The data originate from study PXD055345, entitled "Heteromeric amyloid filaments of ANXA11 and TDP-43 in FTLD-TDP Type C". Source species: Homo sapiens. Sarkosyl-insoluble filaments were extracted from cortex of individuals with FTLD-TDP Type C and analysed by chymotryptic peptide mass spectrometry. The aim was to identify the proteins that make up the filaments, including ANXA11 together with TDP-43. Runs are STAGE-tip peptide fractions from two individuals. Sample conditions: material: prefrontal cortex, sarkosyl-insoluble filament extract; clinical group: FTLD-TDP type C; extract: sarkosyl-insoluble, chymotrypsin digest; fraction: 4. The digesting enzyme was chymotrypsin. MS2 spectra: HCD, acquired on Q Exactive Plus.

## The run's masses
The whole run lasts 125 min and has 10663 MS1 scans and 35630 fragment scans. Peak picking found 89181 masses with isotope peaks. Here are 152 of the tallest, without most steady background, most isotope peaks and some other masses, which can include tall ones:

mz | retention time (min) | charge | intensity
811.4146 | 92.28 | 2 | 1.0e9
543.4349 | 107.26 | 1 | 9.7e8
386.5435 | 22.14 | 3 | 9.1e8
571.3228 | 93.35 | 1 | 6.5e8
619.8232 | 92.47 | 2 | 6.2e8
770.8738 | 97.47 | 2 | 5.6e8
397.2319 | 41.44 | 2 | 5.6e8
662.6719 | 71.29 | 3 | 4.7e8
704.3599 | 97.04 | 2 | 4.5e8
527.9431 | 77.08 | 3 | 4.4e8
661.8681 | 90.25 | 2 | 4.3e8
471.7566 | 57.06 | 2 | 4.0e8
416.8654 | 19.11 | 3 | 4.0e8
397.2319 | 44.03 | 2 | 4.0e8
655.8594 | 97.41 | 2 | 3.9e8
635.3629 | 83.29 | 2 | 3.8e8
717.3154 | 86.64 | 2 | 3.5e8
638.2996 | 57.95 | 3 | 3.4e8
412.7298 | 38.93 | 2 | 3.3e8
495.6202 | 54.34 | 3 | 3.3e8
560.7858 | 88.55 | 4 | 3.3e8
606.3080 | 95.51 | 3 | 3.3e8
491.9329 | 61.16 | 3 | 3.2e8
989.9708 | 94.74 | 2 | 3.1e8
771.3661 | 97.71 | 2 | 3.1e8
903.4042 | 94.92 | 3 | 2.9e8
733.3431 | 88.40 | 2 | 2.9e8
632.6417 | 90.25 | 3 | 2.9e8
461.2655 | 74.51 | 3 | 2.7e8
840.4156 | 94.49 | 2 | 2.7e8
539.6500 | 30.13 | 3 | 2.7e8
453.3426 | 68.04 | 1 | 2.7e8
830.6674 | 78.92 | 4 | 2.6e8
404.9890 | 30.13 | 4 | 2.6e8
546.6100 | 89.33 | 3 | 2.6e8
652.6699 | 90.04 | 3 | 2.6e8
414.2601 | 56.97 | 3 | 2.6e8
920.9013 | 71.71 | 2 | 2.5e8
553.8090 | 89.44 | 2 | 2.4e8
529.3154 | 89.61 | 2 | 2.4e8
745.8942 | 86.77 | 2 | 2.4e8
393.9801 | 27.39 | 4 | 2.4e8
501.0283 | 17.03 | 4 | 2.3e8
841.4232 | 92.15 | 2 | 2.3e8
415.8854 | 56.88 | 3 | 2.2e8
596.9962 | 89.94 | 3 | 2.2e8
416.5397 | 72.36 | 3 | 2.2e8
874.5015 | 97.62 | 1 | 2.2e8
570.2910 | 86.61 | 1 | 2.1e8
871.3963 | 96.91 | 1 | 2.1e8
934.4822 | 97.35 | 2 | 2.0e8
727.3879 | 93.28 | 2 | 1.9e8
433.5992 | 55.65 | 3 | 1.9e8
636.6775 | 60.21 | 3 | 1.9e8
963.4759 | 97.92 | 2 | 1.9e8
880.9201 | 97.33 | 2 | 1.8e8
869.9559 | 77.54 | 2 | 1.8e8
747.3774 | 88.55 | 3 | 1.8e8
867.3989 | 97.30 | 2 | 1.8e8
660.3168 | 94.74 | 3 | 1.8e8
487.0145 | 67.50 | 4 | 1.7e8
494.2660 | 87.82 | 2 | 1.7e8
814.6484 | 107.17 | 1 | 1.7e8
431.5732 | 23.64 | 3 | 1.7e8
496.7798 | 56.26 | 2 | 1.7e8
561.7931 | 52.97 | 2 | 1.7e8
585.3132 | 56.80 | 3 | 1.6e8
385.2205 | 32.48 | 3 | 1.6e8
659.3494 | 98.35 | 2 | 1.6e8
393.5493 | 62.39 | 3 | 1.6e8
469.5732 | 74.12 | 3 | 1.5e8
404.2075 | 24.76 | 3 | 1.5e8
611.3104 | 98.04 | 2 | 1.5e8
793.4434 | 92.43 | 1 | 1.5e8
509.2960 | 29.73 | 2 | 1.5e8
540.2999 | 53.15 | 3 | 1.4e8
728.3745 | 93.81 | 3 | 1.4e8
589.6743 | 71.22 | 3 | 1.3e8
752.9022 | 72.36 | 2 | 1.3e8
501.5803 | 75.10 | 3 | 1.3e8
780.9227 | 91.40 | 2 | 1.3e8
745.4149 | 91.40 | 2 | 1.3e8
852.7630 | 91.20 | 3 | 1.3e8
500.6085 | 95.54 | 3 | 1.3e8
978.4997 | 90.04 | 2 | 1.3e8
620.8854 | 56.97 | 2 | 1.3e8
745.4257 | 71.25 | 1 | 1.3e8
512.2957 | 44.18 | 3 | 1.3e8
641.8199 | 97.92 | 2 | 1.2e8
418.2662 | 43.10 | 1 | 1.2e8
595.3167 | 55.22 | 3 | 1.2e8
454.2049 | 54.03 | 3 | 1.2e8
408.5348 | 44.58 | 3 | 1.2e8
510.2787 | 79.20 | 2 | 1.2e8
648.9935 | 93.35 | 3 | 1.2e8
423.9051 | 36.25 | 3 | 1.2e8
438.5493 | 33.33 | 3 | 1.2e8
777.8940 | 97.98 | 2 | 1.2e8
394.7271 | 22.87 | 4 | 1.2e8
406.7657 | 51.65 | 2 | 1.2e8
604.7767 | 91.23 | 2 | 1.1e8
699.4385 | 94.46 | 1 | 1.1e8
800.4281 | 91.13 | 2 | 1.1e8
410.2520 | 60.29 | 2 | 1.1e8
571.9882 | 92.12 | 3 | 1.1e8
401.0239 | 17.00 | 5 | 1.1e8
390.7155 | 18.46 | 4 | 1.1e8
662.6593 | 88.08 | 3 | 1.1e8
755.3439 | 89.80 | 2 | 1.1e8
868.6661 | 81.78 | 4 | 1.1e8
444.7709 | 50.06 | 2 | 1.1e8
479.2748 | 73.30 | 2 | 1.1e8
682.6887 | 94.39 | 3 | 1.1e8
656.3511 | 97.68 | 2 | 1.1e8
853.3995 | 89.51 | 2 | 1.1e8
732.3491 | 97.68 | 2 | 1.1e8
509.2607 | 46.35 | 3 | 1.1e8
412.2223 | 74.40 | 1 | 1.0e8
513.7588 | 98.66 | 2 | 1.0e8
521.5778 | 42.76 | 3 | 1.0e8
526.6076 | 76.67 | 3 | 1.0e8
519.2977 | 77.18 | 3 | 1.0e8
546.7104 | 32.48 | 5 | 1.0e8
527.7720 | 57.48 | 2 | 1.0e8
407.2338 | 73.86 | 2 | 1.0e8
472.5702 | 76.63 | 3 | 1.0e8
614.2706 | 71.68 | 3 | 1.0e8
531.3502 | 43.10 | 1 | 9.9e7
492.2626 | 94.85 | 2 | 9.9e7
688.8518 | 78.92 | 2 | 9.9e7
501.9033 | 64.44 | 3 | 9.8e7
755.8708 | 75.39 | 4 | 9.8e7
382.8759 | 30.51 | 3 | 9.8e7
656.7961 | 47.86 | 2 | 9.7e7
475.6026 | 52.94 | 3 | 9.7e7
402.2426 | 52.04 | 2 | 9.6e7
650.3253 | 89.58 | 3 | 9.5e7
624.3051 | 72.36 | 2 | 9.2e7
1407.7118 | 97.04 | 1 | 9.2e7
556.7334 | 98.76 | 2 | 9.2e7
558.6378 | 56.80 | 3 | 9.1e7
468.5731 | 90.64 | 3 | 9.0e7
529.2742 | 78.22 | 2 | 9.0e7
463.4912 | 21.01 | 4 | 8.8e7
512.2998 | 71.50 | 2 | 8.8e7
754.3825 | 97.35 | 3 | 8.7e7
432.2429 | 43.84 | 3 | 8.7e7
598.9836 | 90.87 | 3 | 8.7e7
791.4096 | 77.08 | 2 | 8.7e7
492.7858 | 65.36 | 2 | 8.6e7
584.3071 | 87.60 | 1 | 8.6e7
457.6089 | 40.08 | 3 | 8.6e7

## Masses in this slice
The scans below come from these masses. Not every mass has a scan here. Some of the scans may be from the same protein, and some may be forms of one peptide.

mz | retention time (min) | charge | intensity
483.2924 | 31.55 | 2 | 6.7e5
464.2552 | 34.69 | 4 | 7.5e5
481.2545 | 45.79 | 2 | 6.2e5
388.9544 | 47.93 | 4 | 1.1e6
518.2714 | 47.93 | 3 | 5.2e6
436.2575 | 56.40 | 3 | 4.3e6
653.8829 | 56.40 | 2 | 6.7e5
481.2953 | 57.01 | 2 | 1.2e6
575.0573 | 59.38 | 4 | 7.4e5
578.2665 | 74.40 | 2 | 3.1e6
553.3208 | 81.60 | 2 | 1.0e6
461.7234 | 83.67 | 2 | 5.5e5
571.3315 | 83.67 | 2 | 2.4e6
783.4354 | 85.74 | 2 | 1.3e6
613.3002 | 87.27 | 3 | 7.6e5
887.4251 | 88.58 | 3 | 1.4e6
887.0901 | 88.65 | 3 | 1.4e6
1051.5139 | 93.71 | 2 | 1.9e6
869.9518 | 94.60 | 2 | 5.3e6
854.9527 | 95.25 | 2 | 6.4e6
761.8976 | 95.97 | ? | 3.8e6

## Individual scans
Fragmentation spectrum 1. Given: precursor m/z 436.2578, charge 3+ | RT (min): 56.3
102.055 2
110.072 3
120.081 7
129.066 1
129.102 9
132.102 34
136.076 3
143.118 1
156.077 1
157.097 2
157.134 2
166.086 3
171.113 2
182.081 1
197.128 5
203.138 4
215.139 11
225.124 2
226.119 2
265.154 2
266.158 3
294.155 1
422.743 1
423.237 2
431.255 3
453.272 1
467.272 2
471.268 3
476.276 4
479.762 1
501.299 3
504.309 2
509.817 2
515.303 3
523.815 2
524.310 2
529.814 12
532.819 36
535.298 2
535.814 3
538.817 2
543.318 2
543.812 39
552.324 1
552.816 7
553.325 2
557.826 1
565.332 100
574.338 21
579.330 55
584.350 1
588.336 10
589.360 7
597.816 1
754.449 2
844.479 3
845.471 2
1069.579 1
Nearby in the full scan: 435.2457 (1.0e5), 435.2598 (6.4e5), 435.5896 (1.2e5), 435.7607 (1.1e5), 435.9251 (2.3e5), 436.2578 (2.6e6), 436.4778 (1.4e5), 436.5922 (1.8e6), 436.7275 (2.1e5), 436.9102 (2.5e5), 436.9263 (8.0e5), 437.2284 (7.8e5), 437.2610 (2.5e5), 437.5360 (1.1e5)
Fragment annotation:
132.10  y1
203.14  y2
584.35  y6
754.45  y8
504.31  y10^2
532.82  y11^2
589.36  y12^2
524.31  b10^2
552.82  b11^2
588.34  b12^2
225.12  b2-H2O
535.30  b5-H2O
431.26  b8-H2O^2
515.30  b10-H2O^2
543.81  b11-H2O^2
579.33  b12-H2O^2
102.06  a1
215.14  a2
129.07  internal AG
143.12  internal LG-CO
171.11  internal LG
226.12  internal PAG
Call: ELGPRGIRPAGAL
ID confidence: 0.99

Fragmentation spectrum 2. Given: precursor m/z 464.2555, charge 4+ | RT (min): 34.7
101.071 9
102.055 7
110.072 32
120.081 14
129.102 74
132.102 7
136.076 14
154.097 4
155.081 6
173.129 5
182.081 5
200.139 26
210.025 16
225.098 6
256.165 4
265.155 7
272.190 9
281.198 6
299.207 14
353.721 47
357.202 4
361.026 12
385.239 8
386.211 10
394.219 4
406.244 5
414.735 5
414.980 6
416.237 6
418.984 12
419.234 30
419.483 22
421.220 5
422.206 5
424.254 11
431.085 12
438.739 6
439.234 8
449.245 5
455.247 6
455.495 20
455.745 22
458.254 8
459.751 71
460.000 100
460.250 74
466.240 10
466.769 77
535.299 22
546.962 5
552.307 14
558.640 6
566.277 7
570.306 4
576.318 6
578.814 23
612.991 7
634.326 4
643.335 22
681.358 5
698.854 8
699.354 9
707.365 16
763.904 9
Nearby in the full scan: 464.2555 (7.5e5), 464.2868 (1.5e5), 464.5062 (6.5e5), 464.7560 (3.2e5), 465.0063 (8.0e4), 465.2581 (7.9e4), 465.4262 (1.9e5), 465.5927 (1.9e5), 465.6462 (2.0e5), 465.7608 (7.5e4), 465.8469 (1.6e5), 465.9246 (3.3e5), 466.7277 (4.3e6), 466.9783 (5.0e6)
Fragment annotation:
182.08  y1
353.72  y5^2
466.77  y7^2
535.30  y8^2
357.20  y8^3
578.81  y9^2
386.21  y9^3
643.34  y10^2
707.37  y11^2
763.90  y12^2
552.31  y13^3
421.22  b11^3
458.25  y7-NH3^2
570.31  y9-NH3^2
634.33  y10-H2O^2
698.85  y11-NH3^2
424.25  b4-NH3
681.36  b6-NH3
566.28  b10-NH3^2
101.07  a1
459.75  p-H2O^4
460.00  p-NH3^4
200.14  internal AK
225.10  internal SH
102.06  immonium E
110.07  immonium H
136.08  immonium Y
460.25  p-NH3^4+i
699.35  y11-NH3^2+i
Call: QAKIQESHPELRRVY
ID confidence: 0.99

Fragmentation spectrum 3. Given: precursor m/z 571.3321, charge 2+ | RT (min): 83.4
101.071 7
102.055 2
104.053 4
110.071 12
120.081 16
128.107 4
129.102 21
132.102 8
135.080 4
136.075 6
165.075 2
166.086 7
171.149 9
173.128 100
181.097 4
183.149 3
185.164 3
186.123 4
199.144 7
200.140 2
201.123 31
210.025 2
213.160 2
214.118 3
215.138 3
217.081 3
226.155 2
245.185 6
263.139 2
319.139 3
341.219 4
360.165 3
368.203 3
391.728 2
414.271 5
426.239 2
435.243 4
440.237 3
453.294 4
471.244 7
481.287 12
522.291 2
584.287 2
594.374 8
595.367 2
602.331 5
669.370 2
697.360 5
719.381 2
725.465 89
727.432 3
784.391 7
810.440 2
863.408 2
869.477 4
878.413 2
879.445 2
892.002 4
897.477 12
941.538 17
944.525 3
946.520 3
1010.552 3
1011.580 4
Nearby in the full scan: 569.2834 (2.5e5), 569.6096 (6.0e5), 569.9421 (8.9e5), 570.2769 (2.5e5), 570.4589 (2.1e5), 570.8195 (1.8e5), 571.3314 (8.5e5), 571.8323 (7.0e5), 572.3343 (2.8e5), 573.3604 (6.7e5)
Fragment annotation:
132.10  y1
245.19  y2
725.47  y6
941.54  y8
201.12  b2
784.39  b7
897.48  b8
1010.55  b9
440.24  b8-H2O^2
173.13  a2
869.48  a8
217.08  internal TD
341.22  internal NIL
368.20  internal PRN
481.29  internal PRNI
594.37  internal PRNIL
Call: TVTDPRNILL
ID confidence: 0.50
Competing matches: TVTDPRNLLL - 0.50
I/L variants: identical fragment masses.

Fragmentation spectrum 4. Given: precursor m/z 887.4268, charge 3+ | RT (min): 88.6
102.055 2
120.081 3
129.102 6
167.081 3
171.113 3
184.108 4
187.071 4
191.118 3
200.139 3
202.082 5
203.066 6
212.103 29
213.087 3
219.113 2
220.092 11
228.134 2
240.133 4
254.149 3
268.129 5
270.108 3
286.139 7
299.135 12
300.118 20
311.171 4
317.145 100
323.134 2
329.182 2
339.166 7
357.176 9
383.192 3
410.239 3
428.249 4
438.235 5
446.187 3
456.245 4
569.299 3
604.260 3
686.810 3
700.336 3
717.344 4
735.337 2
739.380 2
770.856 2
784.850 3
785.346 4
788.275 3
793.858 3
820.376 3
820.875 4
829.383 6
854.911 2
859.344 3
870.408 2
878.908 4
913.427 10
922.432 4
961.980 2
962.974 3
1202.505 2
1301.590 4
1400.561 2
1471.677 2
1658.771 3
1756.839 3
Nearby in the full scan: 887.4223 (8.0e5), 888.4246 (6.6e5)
Fragment annotation:
220.09  y2
317.15  y3
446.19  y4
604.26  y6
717.34  y7
187.07  b2
286.14  b3
357.18  b4
456.25  b5
793.86  b15^2
829.38  b16^2
1756.84  b17
878.91  b17^2
922.43  b18^2
202.08  y2-H2O
203.07  y2-NH3
299.14  y3-H2O
300.12  y3-NH3
268.13  b3-H2O
339.17  b4-H2O
438.24  b5-H2O
784.85  b15-H2O^2
785.35  b15-NH3^2
820.38  b16-H2O^2
820.88  b16-NH3^2
870.41  b17-NH3^2
913.43  b18-H2O^2
102.06  a1
329.18  a4
428.25  a5
171.11  internal VA
184.11  internal PN-CO
212.10  internal PN
228.13  internal GVA
Call: EGVAVNDC(+57.02)IESGRQAAVSVLGTEPNS at M+1
ID confidence: 0.99

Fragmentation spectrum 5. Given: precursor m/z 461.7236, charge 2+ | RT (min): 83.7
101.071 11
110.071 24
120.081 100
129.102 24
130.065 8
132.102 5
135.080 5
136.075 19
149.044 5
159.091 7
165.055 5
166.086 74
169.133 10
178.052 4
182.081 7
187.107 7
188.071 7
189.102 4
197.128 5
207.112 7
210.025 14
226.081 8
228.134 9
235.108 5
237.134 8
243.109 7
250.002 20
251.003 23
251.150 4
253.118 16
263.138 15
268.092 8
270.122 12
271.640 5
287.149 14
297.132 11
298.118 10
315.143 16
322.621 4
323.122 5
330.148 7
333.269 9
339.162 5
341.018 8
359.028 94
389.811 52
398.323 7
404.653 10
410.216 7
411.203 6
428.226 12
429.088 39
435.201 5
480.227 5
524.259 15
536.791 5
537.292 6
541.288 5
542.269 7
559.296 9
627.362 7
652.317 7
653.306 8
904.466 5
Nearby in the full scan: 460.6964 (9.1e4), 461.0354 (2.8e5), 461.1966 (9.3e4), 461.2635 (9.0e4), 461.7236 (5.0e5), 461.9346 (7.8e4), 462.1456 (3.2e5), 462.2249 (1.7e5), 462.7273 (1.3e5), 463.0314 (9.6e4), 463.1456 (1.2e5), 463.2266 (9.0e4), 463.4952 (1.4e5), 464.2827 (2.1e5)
Fragment annotation:
166.09  y1
253.12  y2
315.14  b2
428.23  b3
542.27  b4
235.11  y2-H2O
297.13  b2-H2O
298.12  b2-NH3
410.22  b3-H2O
411.20  b3-NH3
524.26  b4-H2O
652.32  b5-H2O
653.31  b5-NH3
101.07  a1
287.15  a2
120.08  immonium F
159.09  immonium W
Call: QWINQSF
ID confidence: 0.90

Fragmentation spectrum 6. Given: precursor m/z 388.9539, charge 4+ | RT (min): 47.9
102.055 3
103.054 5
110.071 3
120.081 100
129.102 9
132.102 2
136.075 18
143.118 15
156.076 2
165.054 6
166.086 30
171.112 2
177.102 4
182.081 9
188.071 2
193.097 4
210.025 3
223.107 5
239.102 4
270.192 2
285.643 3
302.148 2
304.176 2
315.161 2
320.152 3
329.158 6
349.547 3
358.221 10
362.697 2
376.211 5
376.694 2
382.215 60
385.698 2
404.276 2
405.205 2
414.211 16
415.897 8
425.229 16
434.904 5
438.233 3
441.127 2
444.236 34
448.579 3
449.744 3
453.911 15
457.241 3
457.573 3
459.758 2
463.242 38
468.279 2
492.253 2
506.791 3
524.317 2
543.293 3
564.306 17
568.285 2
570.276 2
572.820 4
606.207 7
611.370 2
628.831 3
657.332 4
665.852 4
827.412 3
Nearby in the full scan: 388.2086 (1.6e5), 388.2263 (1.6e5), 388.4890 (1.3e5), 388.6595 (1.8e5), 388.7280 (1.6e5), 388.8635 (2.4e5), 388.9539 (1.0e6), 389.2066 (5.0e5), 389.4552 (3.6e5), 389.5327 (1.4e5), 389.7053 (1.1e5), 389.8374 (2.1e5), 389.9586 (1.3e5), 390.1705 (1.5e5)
Fragment annotation:
166.09  y1
223.11  y2
270.19  b2
572.82  b9^2
382.22  b9^3
425.23  b10^3
665.85  b11^2
444.24  b11^3
463.24  b12^3
506.79  b8-NH3^2
564.31  b9-NH3^2
628.83  b10-NH3^2
657.33  b11-NH3^2
304.18  internal RF
102.06  immonium E
120.08  immonium F
Call: RIRNVRFSDEGGF
ID confidence: 0.90

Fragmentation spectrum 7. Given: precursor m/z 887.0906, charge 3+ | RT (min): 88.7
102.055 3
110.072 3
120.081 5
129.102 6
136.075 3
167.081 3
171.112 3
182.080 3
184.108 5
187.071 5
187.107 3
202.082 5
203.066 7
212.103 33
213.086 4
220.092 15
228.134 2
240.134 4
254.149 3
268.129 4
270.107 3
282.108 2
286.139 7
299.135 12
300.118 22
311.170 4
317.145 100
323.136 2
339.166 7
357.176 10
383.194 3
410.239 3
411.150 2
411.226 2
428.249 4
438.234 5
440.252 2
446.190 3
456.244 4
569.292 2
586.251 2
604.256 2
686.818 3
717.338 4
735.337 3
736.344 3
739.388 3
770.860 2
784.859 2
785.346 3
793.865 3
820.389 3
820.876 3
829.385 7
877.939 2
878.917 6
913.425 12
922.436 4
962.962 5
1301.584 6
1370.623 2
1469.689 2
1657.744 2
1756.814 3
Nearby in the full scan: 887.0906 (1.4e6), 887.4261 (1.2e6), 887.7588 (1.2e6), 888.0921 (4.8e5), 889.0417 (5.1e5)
Fragment annotation:
220.09  y2
317.15  y3
446.19  y4
604.26  y6
717.34  y7
187.07  b2
286.14  b3
357.18  b4
456.24  b5
793.87  b15^2
1657.74  b16
829.39  b16^2
1756.81  b17
878.92  b17^2
922.44  b18^2
202.08  y2-H2O
203.07  y2-NH3
299.14  y3-H2O
300.12  y3-NH3
586.25  y6-H2O
268.13  b3-H2O
339.17  b4-H2O
438.23  b5-H2O
784.86  b15-H2O^2
785.35  b15-NH3^2
820.88  b16-NH3^2
913.43  b18-H2O^2
962.96  b19-H2O^2
102.06  a1
428.25  a5
171.11  internal VA
184.11  internal PN-CO
187.11  internal VS
212.10  internal PN
228.13  internal GVA
Call: EGVAVNDC(+57.02)IESGRQAAVSVLGTEPNS
ID confidence: 0.99

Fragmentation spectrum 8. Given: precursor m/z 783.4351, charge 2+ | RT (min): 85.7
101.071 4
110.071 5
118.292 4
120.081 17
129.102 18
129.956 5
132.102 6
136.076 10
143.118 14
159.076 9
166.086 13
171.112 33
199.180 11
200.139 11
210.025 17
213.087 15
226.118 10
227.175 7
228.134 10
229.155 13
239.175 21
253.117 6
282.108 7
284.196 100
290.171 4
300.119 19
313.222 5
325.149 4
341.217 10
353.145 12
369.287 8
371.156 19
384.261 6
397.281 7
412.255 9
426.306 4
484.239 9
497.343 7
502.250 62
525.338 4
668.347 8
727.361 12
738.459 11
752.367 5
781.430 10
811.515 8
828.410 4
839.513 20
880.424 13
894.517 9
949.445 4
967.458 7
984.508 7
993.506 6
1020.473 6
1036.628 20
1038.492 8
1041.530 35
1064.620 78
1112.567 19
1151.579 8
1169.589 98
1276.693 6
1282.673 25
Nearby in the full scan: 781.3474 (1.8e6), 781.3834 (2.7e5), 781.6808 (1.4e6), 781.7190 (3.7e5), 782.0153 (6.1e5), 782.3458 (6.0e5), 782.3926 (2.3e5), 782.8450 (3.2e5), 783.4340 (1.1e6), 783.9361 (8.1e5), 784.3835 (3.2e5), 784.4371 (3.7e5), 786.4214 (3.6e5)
Fragment annotation:
132.10  y1
290.17  y3
502.25  y5
727.36  y7
828.41  y8
984.51  y9
1041.53  y10
1112.57  y11
1169.59  y12
1282.67  y13
171.11  b2
284.20  b3
397.28  b4
525.34  b6
738.46  b8
839.51  b9
1064.62  b11
1276.69  b13
484.24  y5-H2O
1151.58  y12-H2O
143.12  a2
369.29  a4
497.34  a6
811.52  a9
1036.63  a11
159.08  internal SA
199.18  internal LL-CO
213.09  internal PD
226.12  internal PQ
227.18  internal LL
282.11  internal PDS-H2O
300.12  internal PDS
371.16  internal PDSA
101.07  immonium Q
Call: GLLLGAGRTPQPDSAL
ID confidence: 0.99

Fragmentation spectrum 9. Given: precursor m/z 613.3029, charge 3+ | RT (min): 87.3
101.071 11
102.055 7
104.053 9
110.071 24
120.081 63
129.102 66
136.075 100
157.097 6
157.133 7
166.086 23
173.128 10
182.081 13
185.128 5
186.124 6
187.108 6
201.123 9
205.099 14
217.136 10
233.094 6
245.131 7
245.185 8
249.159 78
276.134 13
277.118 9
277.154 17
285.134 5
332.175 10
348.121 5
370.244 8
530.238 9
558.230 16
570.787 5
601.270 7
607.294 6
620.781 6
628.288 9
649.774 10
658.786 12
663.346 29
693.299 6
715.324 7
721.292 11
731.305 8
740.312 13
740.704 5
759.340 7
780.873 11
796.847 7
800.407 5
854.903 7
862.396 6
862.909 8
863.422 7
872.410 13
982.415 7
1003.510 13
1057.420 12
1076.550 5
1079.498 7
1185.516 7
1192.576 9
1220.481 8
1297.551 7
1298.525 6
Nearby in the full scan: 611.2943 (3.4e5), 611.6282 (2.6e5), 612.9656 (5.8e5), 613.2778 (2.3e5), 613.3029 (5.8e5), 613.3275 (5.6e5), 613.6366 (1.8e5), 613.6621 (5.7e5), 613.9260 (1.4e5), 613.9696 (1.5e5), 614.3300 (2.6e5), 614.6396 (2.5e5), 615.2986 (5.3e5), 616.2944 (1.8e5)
Fragment annotation:
245.19  y2
1003.51  y9
570.79  y10^2
780.87  y14^2
862.40  y15^2
277.15  b2
796.85  b14^2
249.16  a2
607.29  p-NH3^3
217.14  internal MI-CO
245.13  internal MI
285.13  internal FH
628.29  internal PDTGEK
102.06  immonium E
104.05  immonium M
110.07  immonium H
120.08  immonium F
136.08  immonium Y
Call: IYDSAFHPDTGEKMIL at M+1
ID confidence: 0.80
Competing matches: other - 0.20

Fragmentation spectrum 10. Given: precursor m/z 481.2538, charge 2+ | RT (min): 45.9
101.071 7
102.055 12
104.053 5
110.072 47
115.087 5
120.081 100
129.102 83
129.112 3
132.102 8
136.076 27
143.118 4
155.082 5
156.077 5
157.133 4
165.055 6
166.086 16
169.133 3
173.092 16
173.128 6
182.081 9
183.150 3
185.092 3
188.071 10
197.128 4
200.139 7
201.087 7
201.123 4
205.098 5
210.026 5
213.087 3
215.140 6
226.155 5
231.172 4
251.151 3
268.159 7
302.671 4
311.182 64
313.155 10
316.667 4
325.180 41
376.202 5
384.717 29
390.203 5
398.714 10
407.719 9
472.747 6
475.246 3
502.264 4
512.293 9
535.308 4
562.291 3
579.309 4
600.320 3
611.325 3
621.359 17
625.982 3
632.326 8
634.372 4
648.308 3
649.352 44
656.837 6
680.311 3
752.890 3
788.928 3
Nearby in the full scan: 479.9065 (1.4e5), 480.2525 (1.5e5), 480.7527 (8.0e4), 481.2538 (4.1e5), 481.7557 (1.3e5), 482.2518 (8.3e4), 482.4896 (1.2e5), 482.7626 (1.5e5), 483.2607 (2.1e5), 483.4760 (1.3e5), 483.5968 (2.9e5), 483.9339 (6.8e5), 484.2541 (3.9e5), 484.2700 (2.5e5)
Fragment annotation:
166.09  y1
313.16  y2
512.29  b5
649.35  b6
325.18  b6^2
398.71  b7^2
632.33  b6-NH3
316.67  b6-NH3^2
390.20  b7-NH3^2
143.12  a2
621.36  a6
110.07  immonium H
120.08  immonium F
129.11  immonium R
Call: IGRANHFF
ID confidence: 0.45
Competing matches: other - 0.55

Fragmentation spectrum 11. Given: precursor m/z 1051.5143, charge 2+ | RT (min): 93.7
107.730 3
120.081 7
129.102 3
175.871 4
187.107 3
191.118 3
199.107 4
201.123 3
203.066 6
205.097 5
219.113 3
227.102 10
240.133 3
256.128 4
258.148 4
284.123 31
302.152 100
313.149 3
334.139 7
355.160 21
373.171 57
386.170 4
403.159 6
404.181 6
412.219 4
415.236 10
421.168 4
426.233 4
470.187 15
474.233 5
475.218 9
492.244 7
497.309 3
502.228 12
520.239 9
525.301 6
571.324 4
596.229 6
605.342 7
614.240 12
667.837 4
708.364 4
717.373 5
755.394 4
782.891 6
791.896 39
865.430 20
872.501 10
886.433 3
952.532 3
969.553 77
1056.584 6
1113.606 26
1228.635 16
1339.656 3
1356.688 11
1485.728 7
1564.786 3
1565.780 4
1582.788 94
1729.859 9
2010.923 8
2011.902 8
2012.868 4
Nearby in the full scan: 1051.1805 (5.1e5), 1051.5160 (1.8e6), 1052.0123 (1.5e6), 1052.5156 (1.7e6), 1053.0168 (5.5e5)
Fragment annotation:
605.34  y5
872.50  y8
969.55  y9
1056.58  y10
1113.61  y11
1228.64  y12
1356.69  y13
1485.73  y14
1582.79  y15
791.90  y15^2
1729.86  y16
865.43  y16^2
203.07  b2
373.17  b4
520.24  b5
952.53  y9-NH3
1339.66  y13-NH3
1564.79  y15-H2O
782.89  y15-H2O^2
284.12  b3-H2O
355.16  b4-H2O
502.23  b5-H2O
492.24  a5
187.11  internal SV
191.12  internal AF-CO
199.11  internal PE-CO
201.12  internal VT
219.11  internal AF
227.10  internal PE
415.24  internal VAFP
470.19  internal PEQD
614.24  internal PEQDGS
120.08  immonium F
1565.78  y15-H2O+i
Call: DSVAFPEQDGSPPGLRVTVM
ID confidence: 0.99

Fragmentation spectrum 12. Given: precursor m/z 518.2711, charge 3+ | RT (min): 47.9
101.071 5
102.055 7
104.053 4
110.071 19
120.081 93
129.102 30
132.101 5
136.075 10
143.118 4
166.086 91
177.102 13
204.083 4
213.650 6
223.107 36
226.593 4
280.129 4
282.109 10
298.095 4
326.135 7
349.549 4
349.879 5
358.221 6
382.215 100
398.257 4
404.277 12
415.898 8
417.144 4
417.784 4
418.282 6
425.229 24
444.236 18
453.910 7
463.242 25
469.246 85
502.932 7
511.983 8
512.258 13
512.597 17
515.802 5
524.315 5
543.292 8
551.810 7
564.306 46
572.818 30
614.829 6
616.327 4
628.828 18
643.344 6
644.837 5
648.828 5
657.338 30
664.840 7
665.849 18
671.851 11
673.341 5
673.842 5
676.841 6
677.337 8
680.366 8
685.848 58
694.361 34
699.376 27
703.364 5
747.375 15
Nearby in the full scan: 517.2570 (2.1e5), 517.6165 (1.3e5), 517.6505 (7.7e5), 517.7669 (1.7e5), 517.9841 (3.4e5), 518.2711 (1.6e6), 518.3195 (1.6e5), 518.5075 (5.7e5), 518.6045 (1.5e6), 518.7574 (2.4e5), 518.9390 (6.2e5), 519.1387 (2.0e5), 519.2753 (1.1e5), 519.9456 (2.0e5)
The same neutral mass as scan 6, in a different charge state and at about the same time. The peaks in common include that scan's b9^2, b11^2, y1 and y2.
Fragment annotation:
166.09  y1
223.11  y2
280.13  y3
213.65  b3^2
398.26  b6^2
572.82  b9^2
665.85  b11^2
694.36  b12^2
564.31  b9-NH3^2
628.83  b10-NH3^2
657.34  b11-NH3^2
685.85  b12-NH3^2
512.60  p-NH3^3
102.06  immonium E
120.08  immonium F
Call: RIRNVRFSDEGGF
ID confidence: 0.99

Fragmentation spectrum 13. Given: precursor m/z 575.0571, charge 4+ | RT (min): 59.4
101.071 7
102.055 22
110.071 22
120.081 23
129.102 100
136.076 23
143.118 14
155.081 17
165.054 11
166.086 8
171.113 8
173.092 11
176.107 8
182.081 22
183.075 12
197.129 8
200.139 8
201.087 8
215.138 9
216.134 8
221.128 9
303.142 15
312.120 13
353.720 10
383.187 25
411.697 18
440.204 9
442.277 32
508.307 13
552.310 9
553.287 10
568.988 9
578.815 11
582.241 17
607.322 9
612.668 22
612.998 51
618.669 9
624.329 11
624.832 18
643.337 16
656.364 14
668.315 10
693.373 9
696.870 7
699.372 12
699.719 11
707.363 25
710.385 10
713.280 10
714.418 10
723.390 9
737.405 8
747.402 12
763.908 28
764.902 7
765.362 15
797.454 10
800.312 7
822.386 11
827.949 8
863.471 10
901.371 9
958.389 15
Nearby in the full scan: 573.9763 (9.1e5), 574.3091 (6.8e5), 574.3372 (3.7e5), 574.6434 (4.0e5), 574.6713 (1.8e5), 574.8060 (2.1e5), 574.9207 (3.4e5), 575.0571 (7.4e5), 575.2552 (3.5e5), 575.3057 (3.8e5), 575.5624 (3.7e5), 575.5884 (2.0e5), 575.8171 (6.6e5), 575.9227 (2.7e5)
Fragment annotation:
182.08  y1
353.72  y5^2
578.82  y9^2
643.34  y10^2
707.36  y11^2
763.91  y12^2
827.95  y13^2
552.31  y13^3
863.47  y14^2
618.67  y15^3
656.36  y16^3
699.37  y17^3
201.09  b2
183.08  b2-H2O
312.12  b3-H2O
102.06  a1
173.09  a2
101.07  immonium Q
110.07  immonium H
136.08  immonium Y
Call: EAELQAKIQESHPELRRVY at M+1
ID confidence: 0.99

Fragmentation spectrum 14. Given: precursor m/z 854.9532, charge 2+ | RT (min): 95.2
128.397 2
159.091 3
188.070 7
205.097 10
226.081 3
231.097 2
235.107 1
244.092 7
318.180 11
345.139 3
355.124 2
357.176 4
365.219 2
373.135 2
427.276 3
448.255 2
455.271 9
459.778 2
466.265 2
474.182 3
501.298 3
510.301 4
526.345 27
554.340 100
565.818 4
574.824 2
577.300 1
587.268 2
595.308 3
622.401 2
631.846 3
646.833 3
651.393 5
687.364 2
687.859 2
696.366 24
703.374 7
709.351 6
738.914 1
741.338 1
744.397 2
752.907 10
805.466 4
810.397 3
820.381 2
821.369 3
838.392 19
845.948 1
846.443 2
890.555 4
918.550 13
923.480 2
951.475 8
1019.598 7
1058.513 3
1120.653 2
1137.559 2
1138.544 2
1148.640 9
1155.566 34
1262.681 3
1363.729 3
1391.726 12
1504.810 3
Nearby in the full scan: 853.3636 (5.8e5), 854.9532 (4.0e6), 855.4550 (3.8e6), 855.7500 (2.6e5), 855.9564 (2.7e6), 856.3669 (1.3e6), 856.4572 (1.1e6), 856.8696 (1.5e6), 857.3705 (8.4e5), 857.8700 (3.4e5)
Fragment annotation:
205.10  y1
318.18  y2
1058.51  y9
1155.57  y10
455.27  b4
554.34  b5
651.39  b6
805.47  b8
918.55  b9
459.78  b9^2
1019.60  b10
510.30  b10^2
1148.64  b11
574.82  b11^2
1262.68  b12
631.85  b12^2
1391.73  b13
696.37  b13^2
1504.81  b14
752.91  b14^2
1137.56  y10-H2O
1138.54  y10-NH3
501.30  b10-H2O^2
565.82  b11-H2O^2
687.36  b13-H2O^2
687.86  b13-NH3^2
744.40  b14-NH3^2
427.28  a4
526.35  a5
890.56  a9
1363.73  a13
845.95  p-H2O^2
846.44  p-NH3^2
226.08  internal EN-H2O
231.10  internal TE
244.09  internal EN
345.14  internal TEN
355.12  internal ENE-H2O
357.18  internal NEL
365.22  internal PPGL
373.14  internal ENE
466.27  internal PPGLT
474.18  internal TENE
595.31  internal PPGLTE
159.09  immonium W
Call: RQGIVPPGLTENELW
ID confidence: 0.99

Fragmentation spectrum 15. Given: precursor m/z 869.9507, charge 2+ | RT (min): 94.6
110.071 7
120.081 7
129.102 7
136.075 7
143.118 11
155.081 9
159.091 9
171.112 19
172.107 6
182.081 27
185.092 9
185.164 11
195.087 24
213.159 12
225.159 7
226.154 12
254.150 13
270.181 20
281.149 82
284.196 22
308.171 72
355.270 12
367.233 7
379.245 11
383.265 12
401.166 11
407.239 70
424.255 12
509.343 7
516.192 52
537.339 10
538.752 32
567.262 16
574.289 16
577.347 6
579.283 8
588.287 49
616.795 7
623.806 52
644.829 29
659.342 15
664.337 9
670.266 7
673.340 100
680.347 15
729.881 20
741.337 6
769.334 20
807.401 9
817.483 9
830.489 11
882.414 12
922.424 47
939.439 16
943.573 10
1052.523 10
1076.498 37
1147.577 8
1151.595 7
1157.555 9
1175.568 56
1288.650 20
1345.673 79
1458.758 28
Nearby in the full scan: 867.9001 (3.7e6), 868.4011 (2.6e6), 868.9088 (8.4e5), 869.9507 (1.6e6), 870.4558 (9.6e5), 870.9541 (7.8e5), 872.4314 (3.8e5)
Fragment annotation:
182.08  y1
281.15  y2
817.48  y8
195.09  b2
308.17  b3
407.24  b4
807.40  b8
922.42  b9
1076.50  b11
538.75  b11^2
1175.57  b12
588.29  b12^2
1288.65  b13
644.83  b13^2
1345.67  b14
673.34  b14^2
1458.76  b15
729.88  b15^2
1157.56  b12-H2O
579.28  b12-H2O^2
664.34  b14-H2O^2
379.25  a4
1147.58  a12
143.12  internal LG-CO
155.08  internal PG
171.11  internal LG
185.09  internal PS
185.16  internal LV-CO
213.16  internal LV
254.15  internal PGV
270.18  internal GVL
284.20  internal LGI
367.23  internal PGVL
383.27  internal VLGI
401.17  internal PSSE
424.26  internal PGVLG
516.19  internal PSSED
537.34  internal PGVLGI
110.07  immonium H
136.08  immonium Y
Call: GHLVPSSEDPGVLGIVY
ID confidence: 0.99

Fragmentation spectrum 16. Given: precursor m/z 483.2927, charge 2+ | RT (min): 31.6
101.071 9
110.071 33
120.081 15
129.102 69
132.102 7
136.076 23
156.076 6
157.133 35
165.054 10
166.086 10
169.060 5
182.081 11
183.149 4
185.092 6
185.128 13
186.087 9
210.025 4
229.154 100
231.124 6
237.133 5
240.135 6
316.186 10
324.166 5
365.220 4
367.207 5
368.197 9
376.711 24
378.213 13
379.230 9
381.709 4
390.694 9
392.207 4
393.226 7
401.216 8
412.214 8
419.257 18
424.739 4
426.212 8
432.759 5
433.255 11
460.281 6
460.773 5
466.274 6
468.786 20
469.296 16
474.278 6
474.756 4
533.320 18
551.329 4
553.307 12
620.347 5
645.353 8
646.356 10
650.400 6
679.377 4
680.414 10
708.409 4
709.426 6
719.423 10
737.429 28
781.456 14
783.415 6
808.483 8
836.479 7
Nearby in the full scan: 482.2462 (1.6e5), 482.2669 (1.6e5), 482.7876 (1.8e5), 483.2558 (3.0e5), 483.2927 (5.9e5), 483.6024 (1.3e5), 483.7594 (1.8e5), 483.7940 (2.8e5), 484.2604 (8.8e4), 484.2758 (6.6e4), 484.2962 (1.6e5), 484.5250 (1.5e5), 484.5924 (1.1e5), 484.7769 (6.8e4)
Fragment annotation:
132.10  y1
229.15  y2
316.19  y3
680.41  y6
781.46  y7
185.13  b2
551.33  b5
650.40  b6
737.43  b7
533.32  b5-H2O
719.42  b7-H2O
157.13  a2
324.17  internal HVS
367.21  internal TKH
466.27  internal TKHV
110.07  immonium H
Call: ALTKHVSPL
ID confidence: 0.99

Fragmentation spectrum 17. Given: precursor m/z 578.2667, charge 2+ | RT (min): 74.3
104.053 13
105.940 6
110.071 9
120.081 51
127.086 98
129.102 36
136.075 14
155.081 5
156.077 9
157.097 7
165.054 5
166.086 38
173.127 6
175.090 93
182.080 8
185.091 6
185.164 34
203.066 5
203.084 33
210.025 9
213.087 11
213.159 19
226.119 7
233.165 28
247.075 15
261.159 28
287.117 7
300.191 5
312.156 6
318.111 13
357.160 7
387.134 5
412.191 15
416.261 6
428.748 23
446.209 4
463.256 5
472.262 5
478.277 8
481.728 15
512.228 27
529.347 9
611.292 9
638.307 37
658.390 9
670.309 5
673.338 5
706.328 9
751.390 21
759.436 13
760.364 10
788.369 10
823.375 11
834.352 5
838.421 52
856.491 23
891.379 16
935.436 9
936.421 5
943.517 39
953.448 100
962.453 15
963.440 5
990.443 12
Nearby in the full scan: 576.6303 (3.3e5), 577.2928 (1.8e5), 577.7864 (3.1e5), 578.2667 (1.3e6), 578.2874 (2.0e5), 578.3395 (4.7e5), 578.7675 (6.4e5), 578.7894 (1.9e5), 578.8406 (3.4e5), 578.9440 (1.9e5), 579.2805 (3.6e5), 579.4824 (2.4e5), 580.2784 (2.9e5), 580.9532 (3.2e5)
Fragment annotation:
166.09  y1
478.28  y4
638.31  y5
751.39  y6
838.42  y7
953.45  y8
203.08  b2
318.11  b3
834.35  b7
891.38  b8
990.44  b9
935.44  y8-H2O
936.42  y8-NH3
387.13  b4-H2O
175.09  a2
962.45  a9
129.10  internal GV-CO
157.10  internal GV
203.07  internal DS
247.08  internal MD
104.05  immonium M
120.08  immonium F
Call: AMDSLC(+57.02)RGVF
ID confidence: 0.99

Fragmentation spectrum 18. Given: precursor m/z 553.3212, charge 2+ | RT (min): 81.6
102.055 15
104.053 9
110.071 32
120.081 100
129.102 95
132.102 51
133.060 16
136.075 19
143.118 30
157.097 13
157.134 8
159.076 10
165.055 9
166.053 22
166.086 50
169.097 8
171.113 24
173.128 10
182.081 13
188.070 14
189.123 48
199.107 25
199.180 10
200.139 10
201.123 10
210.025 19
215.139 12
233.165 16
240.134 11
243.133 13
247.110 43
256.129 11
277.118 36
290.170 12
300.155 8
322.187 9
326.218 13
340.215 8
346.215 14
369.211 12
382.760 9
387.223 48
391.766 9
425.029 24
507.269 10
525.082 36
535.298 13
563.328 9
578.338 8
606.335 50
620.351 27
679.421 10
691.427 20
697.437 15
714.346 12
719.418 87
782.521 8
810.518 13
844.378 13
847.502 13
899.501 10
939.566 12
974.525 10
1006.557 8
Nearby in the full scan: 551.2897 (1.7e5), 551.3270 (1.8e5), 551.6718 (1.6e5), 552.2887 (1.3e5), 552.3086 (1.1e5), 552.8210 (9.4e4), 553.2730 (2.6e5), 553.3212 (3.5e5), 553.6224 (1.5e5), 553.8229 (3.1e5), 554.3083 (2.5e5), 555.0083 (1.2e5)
Fragment annotation:
132.10  y1
189.12  y2
290.17  y3
387.22  y4
157.10  b2
535.30  b6
606.34  b7
719.42  b8
171.11  y2-H2O
369.21  y4-H2O
899.50  b10-H2O
129.10  a2
578.34  a7
691.43  a8
256.13  internal PTG
322.19  internal ALH
110.07  immonium H
Call: VGGALHALPTGL
ID confidence: 0.99

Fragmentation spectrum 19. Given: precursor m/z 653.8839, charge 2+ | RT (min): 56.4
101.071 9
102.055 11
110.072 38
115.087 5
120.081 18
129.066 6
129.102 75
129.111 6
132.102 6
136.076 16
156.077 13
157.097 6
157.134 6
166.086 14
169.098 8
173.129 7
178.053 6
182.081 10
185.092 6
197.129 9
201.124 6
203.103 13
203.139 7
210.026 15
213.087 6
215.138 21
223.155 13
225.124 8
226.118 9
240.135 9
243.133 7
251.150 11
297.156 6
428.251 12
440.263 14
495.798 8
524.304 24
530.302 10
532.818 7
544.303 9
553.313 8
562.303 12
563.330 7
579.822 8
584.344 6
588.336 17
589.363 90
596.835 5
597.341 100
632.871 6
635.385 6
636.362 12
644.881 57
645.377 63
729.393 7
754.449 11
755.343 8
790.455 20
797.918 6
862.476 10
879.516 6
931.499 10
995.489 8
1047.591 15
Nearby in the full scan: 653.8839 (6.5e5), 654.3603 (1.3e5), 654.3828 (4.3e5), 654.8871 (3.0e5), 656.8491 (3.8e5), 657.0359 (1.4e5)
Same neutral mass as scan 1, in a different charge state and at about the same time. The peaks in common include that scan's b10^2, b12^2, y1, y2, y6, y8, y11^2 and y12^2.
Fragment annotation:
132.10  y1
203.14  y2
428.25  y5
584.34  y6
754.45  y8
532.82  y11^2
589.36  y12^2
243.13  b2
553.31  b5
879.52  b8
440.26  b8^2
1047.59  b10
524.30  b10^2
588.34  b12^2
495.80  y10-NH3^2
225.12  b2-H2O
297.16  b6-NH3^2
862.48  b8-NH3
544.30  b11-NH3^2
579.82  b12-NH3^2
102.06  a1
215.14  a2
644.88  p-H2O^2
645.38  p-NH3^2
101.07  internal AG-CO
129.07  internal AG
169.10  internal PA
226.12  internal PAG
Call: ELGPRGIRPAGAL
ID confidence: 0.99

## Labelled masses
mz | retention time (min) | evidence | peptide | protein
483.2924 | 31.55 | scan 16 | ALTKHVSPL | SFXN1
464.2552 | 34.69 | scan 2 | QAKIQESHPELRRVY | SFXN1
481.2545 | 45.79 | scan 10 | IGRANHFF (only a guess) | SFXN1, if the peptide is right
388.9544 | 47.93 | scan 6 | RIRNVRFSDEGGF | MOG
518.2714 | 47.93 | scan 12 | RIRNVRFSDEGGF | MOG
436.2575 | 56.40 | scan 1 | ELGPRGIRPAGAL | PPOX
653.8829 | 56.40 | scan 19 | ELGPRGIRPAGAL | PPOX
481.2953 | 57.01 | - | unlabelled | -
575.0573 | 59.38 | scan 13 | EAELQAKIQESHPELRRVY at M+1 | SFXN1
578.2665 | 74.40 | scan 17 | AMDSLC(+57.02)RGVF | PPOX
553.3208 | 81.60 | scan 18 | VGGALHALPTGL | PPOX
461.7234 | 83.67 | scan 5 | QWINQSF | SFXN1
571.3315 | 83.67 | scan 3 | TVTDPRNILL (I or L uncertain) | SFXN1 (or a close relative)
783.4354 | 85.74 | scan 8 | GLLLGAGRTPQPDSAL | PPOX
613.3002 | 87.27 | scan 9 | IYDSAFHPDTGEKMIL at M+1 (uncertain) | SFXN1, if the peptide is right
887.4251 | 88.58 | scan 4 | EGVAVNDC(+57.02)IESGRQAAVSVLGTEPNS at M+1 | PPOX
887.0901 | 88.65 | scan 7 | EGVAVNDC(+57.02)IESGRQAAVSVLGTEPNS | PPOX
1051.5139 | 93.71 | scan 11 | DSVAFPEQDGSPPGLRVTVM | PPOX
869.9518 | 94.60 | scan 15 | GHLVPSSEDPGVLGIVY | PPOX
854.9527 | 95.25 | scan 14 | RQGIVPPGLTENELW | SFXN1
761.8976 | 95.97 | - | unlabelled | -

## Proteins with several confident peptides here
- Scans 1, 4, 7, 8, 11, 15, 17, 18 and 19: 7 peptides of Protoporphyrinogen oxidase (PPOX, P50336). These scans cover residues 55-67, 101-112, 162-171, 200-215, 332-368 and 452-477 of its 477 residues.
- Scans 2, 3, 5, 13, 14 and 16: 6 peptides of Sideroflexin-1 (SFXN1, Q9H9B4). These scans cover residues 30-39, 55-69, 121-127, 167-175 and 299-317 of its 322 residues. 1 of the peptides could also come from a close relative. Scans 9 and 10 may belong here too.